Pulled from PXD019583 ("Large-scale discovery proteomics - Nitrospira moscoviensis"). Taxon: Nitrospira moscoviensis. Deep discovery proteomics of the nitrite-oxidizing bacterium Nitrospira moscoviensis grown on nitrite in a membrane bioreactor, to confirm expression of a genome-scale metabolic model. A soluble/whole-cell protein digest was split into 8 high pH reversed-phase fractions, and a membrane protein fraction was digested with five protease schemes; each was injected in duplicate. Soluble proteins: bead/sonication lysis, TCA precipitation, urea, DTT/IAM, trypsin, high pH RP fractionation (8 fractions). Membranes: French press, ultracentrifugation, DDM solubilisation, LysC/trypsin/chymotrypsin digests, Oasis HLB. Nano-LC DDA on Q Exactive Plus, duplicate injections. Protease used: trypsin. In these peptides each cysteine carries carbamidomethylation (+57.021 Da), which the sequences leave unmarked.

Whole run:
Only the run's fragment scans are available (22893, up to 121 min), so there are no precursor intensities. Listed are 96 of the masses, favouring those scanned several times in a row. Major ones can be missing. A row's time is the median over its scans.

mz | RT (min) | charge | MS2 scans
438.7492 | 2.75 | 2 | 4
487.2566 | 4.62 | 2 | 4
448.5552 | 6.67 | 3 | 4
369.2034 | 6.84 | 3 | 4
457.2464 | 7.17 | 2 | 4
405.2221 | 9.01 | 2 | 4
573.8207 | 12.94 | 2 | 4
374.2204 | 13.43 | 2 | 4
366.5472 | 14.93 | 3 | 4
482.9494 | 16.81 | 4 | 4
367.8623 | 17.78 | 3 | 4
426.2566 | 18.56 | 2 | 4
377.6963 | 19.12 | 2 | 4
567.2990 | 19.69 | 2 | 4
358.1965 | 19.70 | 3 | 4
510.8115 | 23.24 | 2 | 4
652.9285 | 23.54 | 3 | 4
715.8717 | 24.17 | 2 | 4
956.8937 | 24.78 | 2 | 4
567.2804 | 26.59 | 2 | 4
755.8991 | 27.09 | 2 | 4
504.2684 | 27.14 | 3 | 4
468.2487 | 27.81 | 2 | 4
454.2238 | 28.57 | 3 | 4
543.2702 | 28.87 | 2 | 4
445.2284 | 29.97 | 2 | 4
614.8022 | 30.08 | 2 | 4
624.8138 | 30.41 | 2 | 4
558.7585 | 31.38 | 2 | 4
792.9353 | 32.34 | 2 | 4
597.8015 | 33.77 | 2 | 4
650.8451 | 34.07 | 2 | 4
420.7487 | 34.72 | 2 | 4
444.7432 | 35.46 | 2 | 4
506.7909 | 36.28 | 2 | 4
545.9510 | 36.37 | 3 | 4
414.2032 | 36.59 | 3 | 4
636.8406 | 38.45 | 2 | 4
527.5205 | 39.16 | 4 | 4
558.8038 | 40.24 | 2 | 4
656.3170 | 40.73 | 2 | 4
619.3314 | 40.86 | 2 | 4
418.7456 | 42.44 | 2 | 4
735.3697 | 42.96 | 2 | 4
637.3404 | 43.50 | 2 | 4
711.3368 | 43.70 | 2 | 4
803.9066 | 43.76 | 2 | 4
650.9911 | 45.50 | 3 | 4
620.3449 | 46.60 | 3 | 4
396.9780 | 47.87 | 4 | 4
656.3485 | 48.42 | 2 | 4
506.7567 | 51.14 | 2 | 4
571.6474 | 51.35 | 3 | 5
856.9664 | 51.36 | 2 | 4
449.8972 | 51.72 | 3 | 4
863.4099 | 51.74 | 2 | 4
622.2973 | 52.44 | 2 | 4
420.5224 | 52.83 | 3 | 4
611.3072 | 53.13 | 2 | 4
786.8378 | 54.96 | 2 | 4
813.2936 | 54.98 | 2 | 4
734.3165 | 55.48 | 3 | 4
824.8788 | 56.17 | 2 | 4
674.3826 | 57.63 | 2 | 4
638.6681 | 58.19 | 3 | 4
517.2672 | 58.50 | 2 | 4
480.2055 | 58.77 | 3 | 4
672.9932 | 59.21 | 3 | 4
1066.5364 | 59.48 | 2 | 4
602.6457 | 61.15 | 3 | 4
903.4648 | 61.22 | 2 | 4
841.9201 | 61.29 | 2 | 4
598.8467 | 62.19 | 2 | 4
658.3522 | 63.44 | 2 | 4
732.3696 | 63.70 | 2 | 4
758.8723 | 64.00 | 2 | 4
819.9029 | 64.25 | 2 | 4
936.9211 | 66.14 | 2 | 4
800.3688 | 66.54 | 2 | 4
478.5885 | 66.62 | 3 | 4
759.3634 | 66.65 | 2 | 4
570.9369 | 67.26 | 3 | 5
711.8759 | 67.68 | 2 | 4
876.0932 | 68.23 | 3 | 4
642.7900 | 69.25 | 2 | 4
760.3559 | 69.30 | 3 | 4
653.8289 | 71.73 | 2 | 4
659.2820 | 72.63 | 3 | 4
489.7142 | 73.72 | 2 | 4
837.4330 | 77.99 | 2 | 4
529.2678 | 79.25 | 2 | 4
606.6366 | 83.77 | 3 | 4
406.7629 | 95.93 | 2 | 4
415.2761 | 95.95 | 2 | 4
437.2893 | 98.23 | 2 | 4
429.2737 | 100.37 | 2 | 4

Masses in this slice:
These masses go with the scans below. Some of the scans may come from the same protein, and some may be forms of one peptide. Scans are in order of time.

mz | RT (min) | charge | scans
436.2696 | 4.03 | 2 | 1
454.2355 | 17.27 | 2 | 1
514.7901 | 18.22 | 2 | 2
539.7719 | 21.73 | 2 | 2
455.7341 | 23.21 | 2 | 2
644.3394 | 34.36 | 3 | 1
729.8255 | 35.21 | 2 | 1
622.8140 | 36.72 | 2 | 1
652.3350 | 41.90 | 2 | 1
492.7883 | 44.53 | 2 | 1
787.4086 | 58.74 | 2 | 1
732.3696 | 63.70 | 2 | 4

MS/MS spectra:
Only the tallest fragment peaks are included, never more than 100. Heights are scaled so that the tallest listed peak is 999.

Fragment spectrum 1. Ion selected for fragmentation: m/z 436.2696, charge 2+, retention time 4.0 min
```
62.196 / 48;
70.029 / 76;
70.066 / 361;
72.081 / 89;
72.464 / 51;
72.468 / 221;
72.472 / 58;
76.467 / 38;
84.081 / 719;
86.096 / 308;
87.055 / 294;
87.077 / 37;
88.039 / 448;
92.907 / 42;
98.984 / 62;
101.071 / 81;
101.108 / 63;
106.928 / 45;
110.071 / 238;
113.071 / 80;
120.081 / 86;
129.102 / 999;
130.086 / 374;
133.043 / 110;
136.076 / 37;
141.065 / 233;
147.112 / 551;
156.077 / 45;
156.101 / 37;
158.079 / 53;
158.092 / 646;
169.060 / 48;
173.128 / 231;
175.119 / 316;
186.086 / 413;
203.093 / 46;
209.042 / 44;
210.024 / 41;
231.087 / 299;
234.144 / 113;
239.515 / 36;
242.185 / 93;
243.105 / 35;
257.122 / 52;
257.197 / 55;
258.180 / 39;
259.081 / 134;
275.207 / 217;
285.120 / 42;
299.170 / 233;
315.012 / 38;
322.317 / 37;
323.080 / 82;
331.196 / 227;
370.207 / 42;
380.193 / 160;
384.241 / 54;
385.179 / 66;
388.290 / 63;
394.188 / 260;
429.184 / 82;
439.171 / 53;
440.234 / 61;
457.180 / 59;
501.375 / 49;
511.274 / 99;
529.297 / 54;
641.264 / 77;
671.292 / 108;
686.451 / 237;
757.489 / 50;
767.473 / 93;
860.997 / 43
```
Top candidate: NAGQLIKK
Estimated probability: 99%
Annotated peaks:
147.112,y1 +K
275.207,y2 +K
388.290,y3 +I
501.375,y4 +L
686.451,y6 +GQ
757.489,y7 +A
186.086,b2 +NA
243.105,b3 +G
129.102,y1-H2O
130.086,y1-NH3
257.197,y2-H2O
258.180,y2-NH3
169.060,b2-NH3
87.055,a1
158.092,a2
257.122,int AGQ
299.170,int GQL
370.207,int AGQL
84.081,immonium K-NH3
86.096,immonium L/I
101.071,immonium Q
101.108,immonium K

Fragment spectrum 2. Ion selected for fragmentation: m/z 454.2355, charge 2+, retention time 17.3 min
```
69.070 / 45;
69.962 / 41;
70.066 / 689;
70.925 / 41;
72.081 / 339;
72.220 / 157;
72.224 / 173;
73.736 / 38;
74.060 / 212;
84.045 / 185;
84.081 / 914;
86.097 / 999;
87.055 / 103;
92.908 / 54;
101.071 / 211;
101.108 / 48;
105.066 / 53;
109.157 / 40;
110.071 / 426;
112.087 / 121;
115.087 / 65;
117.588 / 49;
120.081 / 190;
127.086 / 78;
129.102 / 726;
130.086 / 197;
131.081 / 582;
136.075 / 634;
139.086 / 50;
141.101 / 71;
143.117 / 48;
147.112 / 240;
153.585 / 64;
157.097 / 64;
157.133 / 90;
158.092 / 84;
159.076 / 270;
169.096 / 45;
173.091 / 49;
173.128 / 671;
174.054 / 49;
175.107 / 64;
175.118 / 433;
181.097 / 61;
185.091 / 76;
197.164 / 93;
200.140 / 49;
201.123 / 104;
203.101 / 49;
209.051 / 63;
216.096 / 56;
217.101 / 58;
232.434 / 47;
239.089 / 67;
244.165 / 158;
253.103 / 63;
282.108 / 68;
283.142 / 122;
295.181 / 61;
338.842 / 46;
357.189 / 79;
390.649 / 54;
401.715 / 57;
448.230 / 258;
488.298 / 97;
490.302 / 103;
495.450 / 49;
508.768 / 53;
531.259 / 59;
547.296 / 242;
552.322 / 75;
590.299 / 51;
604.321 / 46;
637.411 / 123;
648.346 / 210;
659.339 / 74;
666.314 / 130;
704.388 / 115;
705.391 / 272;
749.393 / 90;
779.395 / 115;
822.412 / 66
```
Top candidate: SATTVCLR
Estimated probability: 99%
Annotated peaks:
175.118,y1 +R
448.230,y3 +CL
547.296,y4 +V
648.346,y5 +T
749.393,y6 +T
159.076,b2 +SA
158.092,y1-NH3
401.715,y7-H2O²⁺
131.081,a2
72.081,immonium V
74.060,immonium T
86.097,immonium L/I
112.087,immonium R-NH3

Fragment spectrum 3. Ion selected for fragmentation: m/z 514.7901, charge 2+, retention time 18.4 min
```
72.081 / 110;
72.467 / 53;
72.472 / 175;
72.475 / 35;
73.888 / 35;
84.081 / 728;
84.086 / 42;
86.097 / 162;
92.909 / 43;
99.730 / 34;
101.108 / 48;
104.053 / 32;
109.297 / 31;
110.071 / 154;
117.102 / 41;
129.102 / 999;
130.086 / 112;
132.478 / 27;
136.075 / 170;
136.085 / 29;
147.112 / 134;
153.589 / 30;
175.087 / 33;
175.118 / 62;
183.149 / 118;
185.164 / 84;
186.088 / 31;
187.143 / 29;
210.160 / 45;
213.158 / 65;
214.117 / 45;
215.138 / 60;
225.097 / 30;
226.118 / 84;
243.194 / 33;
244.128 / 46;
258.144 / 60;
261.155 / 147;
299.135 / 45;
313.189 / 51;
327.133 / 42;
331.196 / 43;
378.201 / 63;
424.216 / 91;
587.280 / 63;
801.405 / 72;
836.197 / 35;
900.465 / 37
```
Top candidate: KVTLYYNK
Estimated probability: 99%
Annotated peaks:
147.112,y1 +K
261.155,y2 +N
424.216,y3 +Y
587.280,y4 +Y
801.405,y6 +TL
900.465,y7 +V
129.102,y1-H2O
130.086,y1-NH3
244.128,y2-NH3
210.160,b2-H2O
101.108,a1
378.201,int TLY
72.081,immonium V
84.081,immonium K-NH3
86.097,immonium L/I
136.075,immonium Y

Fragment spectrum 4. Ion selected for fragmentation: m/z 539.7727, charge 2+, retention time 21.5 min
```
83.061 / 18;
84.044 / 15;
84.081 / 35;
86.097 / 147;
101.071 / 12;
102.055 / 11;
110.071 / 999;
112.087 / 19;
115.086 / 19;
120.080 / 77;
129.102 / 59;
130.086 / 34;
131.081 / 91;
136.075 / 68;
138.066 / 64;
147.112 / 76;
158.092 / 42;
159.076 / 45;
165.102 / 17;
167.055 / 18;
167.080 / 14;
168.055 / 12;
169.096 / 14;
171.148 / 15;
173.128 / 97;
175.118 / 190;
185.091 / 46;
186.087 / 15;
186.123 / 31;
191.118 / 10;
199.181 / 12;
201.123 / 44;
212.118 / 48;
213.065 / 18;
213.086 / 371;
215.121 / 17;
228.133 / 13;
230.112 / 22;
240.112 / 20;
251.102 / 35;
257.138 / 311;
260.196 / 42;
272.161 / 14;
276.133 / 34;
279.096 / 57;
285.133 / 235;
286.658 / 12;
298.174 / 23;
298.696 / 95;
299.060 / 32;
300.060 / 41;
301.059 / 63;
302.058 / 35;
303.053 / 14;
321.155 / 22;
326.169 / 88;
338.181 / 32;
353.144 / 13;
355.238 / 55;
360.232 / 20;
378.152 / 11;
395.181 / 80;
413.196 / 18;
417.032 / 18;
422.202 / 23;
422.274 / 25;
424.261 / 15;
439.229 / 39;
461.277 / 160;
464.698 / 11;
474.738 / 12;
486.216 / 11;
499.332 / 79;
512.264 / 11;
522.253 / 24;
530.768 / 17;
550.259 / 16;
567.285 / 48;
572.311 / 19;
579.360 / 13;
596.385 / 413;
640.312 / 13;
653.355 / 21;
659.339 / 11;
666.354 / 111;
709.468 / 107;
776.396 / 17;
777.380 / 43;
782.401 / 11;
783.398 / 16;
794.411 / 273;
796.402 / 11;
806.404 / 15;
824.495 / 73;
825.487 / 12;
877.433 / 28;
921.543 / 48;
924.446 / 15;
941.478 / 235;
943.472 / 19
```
Top candidate: HFQVQTYR
Estimated probability: 99%
Annotated peaks:
175.118,y1 +R
338.181,y2 +Y
439.229,y3 +T
567.285,y4 +Q
666.354,y5 +V
794.411,y6 +Q
941.478,y7 +F
285.133,b2 +HF
413.196,b3 +Q
512.264,b4 +V
640.312,b5 +Q
158.092,y1-NH3
321.155,y2-NH3
422.202,y3-NH3
550.259,y4-NH3
776.396,y6-H2O
777.380,y6-NH3
924.446,y7-NH3
395.181,b3-H2O
257.138,a2
530.768,precursor-H2O²⁺
228.133,int QV
230.112,int QT
276.133,int FQ
84.044,immonium Q-NH3
101.071,immonium Q
110.071,immonium H
112.087,immonium R-NH3
120.080,immonium F
136.075,immonium Y
Looks chimeric with: SAPDLPPVKR, charge 2, m/z 540.31; its peaks: b2 159.076, y4 499.332, y5 596.385, y6 709.468, y7 824.495, y8 921.543

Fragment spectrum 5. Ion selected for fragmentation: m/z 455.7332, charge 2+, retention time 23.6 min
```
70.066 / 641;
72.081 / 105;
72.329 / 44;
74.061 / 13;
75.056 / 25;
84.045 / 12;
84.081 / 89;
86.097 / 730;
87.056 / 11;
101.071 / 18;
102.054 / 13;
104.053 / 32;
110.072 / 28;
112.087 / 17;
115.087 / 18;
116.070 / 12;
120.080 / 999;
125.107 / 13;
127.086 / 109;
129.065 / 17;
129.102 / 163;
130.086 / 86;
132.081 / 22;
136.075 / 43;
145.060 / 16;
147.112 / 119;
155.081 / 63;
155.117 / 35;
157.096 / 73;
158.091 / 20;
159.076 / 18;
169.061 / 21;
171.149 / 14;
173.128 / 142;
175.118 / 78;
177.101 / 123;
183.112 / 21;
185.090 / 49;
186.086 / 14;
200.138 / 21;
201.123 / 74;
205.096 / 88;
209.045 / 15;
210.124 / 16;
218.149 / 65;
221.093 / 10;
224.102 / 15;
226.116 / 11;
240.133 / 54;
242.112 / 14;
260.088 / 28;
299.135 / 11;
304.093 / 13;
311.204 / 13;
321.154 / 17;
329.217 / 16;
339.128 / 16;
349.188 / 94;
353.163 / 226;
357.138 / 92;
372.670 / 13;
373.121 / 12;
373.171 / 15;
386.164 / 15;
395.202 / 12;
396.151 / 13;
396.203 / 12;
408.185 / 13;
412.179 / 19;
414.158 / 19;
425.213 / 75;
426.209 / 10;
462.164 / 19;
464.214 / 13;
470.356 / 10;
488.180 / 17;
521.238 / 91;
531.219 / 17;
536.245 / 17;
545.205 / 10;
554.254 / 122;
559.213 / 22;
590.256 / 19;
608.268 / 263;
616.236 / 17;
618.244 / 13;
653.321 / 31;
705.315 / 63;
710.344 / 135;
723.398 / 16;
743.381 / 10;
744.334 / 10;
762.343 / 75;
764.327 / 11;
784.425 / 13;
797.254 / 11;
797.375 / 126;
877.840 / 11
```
Top candidate: LSGVESYR
Estimated probability: 99%
Annotated peaks:
175.118,y1 +R
425.213,y3 +SY
554.254,y4 +E
653.321,y5 +V
710.344,y6 +G
797.375,y7 +S
201.123,b2 +LS
158.091,y1-NH3
321.154,y2-NH3
408.185,y3-NH3
536.245,y4-H2O
183.112,b2-H2O
240.133,b3-H2O
173.128,a2
373.171,int SGVE
72.081,immonium V
84.045,immonium E-H2O
86.097,immonium L/I
102.054,immonium E
112.087,immonium R-NH3
136.075,immonium Y
Looks chimeric with: FGPSGDMAK, charge 2, m/z 455.21; its peaks: y1 147.112, b2 205.096, y2 218.149, y3 349.188, y4 464.214, y5 521.238, y6 608.268, y8 762.343

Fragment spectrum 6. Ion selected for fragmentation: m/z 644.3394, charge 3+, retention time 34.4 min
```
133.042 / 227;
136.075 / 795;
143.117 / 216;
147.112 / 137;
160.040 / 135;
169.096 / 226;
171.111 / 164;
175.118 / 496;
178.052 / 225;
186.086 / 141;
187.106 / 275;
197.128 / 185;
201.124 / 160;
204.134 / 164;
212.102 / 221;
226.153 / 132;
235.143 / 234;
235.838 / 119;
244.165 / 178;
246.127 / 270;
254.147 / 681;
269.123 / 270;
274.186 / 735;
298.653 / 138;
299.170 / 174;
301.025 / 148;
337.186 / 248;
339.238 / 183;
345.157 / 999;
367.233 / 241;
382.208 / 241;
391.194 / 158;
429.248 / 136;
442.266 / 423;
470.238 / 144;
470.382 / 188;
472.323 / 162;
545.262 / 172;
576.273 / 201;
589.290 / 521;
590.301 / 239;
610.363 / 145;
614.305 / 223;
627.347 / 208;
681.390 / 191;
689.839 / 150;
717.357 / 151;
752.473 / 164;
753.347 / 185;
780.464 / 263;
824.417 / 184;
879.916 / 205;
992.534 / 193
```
Top candidate: RPAATLAVPDHNVPTTDR
Estimated probability: 90%
Annotated peaks:
175.118,y1 +R
391.194,y3 +TD
589.290,y5 +PT
470.238,y8²⁺ +HNV
576.273,y10²⁺ +PD
610.363,b6
681.390,b7 +A
780.464,b8 +V
992.534,b10 +PD
752.473,a8

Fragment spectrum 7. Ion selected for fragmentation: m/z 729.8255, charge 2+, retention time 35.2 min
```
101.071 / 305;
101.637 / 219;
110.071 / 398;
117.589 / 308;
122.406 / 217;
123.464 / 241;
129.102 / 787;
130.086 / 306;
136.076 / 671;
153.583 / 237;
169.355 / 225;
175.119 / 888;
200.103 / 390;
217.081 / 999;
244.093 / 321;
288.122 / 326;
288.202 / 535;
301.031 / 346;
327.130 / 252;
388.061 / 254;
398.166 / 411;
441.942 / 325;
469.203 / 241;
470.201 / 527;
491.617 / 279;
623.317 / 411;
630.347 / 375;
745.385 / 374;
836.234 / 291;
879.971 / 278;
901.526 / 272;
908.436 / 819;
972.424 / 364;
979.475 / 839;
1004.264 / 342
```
Top candidate: TDAGAAYDATVTM(ox)R
Estimated probability: 90%
Annotated peaks:
175.119,y1 +R
623.317,y5
217.081,b2 +TD
288.122,b3 +A
745.385,y7-CH4SO
327.130,b4-H2O
398.166,b5-H2O
469.203,b6-H2O
200.103,int AGA
244.093,int DAG
136.076,immonium Y

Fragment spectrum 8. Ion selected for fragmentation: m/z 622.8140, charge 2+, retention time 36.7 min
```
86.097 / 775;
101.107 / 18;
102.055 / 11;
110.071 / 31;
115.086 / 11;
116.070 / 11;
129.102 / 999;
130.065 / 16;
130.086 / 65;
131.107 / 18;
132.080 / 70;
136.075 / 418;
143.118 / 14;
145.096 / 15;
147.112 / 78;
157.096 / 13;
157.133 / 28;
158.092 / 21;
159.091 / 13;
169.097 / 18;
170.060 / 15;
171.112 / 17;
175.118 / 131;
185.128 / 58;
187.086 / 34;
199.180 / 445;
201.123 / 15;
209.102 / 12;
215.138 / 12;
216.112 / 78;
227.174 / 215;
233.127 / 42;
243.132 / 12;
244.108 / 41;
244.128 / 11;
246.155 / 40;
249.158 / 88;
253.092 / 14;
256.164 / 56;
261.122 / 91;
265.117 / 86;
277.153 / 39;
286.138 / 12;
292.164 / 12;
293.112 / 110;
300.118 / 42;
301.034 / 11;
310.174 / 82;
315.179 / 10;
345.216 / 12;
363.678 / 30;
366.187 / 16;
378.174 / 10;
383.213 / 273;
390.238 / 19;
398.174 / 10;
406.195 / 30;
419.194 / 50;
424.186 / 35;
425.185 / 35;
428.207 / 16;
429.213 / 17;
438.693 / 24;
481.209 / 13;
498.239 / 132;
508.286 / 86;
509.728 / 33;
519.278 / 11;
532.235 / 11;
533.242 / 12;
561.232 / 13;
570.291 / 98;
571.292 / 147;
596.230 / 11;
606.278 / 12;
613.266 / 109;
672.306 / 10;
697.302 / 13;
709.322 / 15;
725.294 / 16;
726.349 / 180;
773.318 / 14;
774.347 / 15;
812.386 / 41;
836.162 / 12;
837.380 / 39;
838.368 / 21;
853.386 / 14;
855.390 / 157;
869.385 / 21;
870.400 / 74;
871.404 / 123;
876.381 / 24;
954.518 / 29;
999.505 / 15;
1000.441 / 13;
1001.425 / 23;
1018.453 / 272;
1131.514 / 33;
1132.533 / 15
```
Top candidate: ILYEIDDHAR
Estimated probability: 99%
Annotated peaks:
175.118,y1 +R
246.155,y2 +A
383.213,y3 +H
498.239,y4 +D
613.266,y5 +D
726.349,y6 +I
363.678,y6²⁺
855.390,y7 +E
1018.453,y8 +Y
509.728,y8²⁺
227.174,b2 +IL
390.238,b3 +Y
519.278,b4 +E
158.092,y1-NH3
366.187,y3-NH3
481.209,y4-NH3
709.322,y6-NH3
837.380,y7-H2O
838.368,y7-NH3
419.194,y7-H2O²⁺
1000.441,y8-H2O
1001.425,y8-NH3
199.180,a2
209.102,int HA
215.138,int EI-CO
243.132,int EI
249.158,int LY-CO
253.092,int DH
265.117,int YE-CO
277.153,int LY
293.112,int YE
406.195,int LYE
86.097,immonium L/I
102.055,immonium E
110.071,immonium H
136.075,immonium Y

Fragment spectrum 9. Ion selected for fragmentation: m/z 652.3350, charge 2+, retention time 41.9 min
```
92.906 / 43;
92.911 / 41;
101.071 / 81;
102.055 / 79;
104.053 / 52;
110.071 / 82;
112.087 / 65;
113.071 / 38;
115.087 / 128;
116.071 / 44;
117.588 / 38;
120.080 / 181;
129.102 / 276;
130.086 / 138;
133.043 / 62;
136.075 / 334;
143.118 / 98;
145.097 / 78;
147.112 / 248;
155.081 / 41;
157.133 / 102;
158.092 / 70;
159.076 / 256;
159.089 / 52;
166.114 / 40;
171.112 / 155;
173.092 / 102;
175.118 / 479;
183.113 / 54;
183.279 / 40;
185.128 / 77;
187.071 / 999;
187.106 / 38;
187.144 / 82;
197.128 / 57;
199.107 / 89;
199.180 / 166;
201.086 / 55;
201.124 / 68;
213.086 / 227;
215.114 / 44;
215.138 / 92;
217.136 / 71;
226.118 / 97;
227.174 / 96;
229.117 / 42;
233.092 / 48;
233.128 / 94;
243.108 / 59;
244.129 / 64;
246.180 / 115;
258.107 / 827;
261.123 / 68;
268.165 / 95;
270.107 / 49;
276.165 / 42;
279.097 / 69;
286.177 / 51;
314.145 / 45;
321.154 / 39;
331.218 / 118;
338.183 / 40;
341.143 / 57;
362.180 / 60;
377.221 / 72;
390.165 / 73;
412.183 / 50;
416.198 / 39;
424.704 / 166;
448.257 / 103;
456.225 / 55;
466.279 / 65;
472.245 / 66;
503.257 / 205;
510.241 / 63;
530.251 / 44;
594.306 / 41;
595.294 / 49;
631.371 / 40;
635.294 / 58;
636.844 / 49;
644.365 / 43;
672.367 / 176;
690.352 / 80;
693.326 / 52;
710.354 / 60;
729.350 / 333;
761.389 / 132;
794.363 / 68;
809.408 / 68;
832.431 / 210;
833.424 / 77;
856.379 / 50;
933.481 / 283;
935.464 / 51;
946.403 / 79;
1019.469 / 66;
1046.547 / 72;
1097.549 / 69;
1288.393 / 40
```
Top candidate: DAALTAANQAMVK
Estimated probability: 99%
Annotated peaks:
147.112,y1 +K
246.180,y2 +V
377.221,y3 +M
448.257,y4 +A
690.352,y6 +NQ
761.389,y7 +A
832.431,y8 +A
933.481,y9 +T
187.071,b2 +DA
258.107,b3 +A
472.245,b5 +LT
129.102,y1-H2O
130.086,y1-NH3
159.076,a2
226.118,int TAA-H2O
244.129,int TAA
268.165,int ALT-H2O
286.177,int ALT
314.145,int ANQ
101.071,immonium Q
104.053,immonium M

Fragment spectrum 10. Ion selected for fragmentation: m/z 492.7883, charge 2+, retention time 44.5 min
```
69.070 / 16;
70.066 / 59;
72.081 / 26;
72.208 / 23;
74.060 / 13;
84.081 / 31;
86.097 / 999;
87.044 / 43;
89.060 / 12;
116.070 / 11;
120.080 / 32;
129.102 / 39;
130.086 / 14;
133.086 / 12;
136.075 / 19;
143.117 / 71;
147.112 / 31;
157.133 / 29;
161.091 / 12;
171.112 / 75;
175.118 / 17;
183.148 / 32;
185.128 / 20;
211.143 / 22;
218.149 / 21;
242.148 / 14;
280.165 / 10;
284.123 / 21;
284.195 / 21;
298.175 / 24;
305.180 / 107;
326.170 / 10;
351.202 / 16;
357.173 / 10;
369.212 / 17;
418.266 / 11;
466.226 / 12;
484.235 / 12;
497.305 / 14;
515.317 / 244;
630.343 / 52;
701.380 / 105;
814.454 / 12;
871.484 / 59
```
Top candidate: LGIADPISAK
Estimated probability: 99%
Annotated peaks:
147.112,y1 +K
218.149,y2 +A
305.180,y3 +S
418.266,y4 +I
515.317,y5 +P
630.343,y6 +D
701.380,y7 +A
871.484,y9 +GI
171.112,b2 +LG
284.195,b3 +I
129.102,y1-H2O
130.086,y1-NH3
497.305,y5-H2O
143.117,a2
157.133,int IA-CO
183.148,int PI-CO
185.128,int IA
211.143,int PI
242.148,int GIA
280.165,int PIS-H2O
284.123,int ADP
298.175,int PIS
326.170,int DPI
357.173,int GIAD
369.212,int PISA
70.066,immonium P
84.081,immonium K-NH3
86.097,immonium L/I

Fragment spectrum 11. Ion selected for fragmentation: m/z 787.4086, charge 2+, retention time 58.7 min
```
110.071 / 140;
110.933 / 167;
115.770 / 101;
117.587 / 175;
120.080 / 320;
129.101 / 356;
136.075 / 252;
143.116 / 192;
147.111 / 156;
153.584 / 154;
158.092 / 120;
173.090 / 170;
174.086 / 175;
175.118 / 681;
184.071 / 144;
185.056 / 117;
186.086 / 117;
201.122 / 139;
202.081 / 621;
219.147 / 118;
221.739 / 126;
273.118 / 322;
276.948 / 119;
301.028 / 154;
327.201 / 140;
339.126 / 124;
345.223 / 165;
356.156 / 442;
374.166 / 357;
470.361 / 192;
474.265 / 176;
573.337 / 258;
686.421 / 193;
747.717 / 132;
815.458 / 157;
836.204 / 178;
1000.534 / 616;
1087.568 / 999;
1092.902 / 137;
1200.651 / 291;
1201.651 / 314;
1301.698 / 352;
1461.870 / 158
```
Top candidate: NSATLSGQEIVEAVR
Estimated probability: 99%
Annotated peaks:
175.118,y1 +R
345.223,y3 +AV
474.265,y4 +E
573.337,y5 +V
686.421,y6 +I
815.458,y7 +E
1000.534,y9 +GQ
1087.568,y10 +S
1200.651,y11 +L
1301.698,y12 +T
202.081,b2 +NS
273.118,b3 +A
374.166,b4 +T
158.092,y1-NH3
184.071,b2-H2O
185.056,b2-NH3
356.156,b4-H2O
174.086,a2
173.090,int AT
186.086,int GQ
201.122,int LS
1201.651,y11 M+1

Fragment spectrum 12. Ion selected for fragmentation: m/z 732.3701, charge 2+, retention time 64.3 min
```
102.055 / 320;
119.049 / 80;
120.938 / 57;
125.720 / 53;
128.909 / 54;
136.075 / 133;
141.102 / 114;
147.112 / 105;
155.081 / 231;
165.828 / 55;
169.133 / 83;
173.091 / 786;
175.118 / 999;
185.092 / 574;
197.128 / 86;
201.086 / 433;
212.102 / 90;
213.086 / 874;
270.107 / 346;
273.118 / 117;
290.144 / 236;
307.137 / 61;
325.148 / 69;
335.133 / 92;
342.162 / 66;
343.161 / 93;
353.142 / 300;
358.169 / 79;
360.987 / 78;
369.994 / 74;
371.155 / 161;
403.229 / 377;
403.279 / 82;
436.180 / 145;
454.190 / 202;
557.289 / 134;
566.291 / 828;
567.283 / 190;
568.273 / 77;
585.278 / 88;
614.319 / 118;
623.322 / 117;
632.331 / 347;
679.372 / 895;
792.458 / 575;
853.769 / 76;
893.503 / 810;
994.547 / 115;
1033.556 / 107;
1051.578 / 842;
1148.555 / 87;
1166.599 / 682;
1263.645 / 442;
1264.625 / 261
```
Top candidate: AEPDGTTLLYIDR
Estimated probability: 99%
Annotated peaks:
175.118,y1 +R
290.144,y2 +D
403.229,y3 +I
566.291,y4 +Y
679.372,y5 +L
792.458,y6 +L
893.503,y7 +T
994.547,y8 +T
1051.578,y9 +G
1166.599,y10 +D
1263.645,y11 +P
632.331,y11²⁺
201.086,b2 +AE
273.118,y2-NH3
1033.556,y9-H2O
623.322,y11-H2O²⁺
173.091,a2
185.092,int PD-CO
213.086,int PD
270.107,int PDG
371.155,int PDGT
102.055,immonium E
136.075,immonium Y

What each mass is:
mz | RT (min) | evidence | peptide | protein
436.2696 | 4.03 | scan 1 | NAGQLIKK | atpG
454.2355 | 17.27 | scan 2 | SATTVCLR | histidine kinase (A0A0K2GEP9)
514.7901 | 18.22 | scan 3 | KVTLYYNK | atpG
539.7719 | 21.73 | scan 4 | HFQVQTYR | atpG
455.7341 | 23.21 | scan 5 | LSGVESYR | Plasmid stabilization system protein (A0A0K2GB09)
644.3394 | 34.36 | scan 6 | RPAATLAVPDHNVPTTDR | leuC
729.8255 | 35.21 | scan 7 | TDAGAAYDATVTM(ox)R | leuC
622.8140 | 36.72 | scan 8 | ILYEIDDHAR | Plasmid stabilization system protein (A0A0K2GB09)
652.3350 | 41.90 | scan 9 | DAALTAANQAMVK | histidine kinase (A0A0K2GEP9)
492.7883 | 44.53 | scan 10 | LGIADPISAK | leuC
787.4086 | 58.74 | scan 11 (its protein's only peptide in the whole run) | NSATLSGQEIVEAVR | Ribbon-helix-helix protein CopG domain-containing protein (A0A0K2G9V2) (rests on one peptide)
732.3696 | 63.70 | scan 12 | AEPDGTTLLYIDR | leuC

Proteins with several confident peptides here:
- Scans 1, 3 and 4: 3 peptides of ATP synthase gamma chain (atpG, A0A0K2G6Y5). These scans cover residues 227-234 and 257-271 of its 292 residues.
- Scans 2 and 9: 2 peptides of histidine kinase (NITMOv2_2680, A0A0K2GEP9). These scans cover residues 103-110 and 402-414 of its 650 residues.
- Scans 5 and 8: 2 peptides of Plasmid stabilization system protein (NITMOv2_1736, A0A0K2GB09). These scans cover residues 45-52 and 60-69 of its 84 residues.
- Scans 6, 7, 10 and 12: 4 peptides of 3-isopropylmalate dehydratase large subunit (leuC, A0A0K2GK01). These scans cover residues 18-30, 54-71, 73-82 and 268-281 of its 467 residues.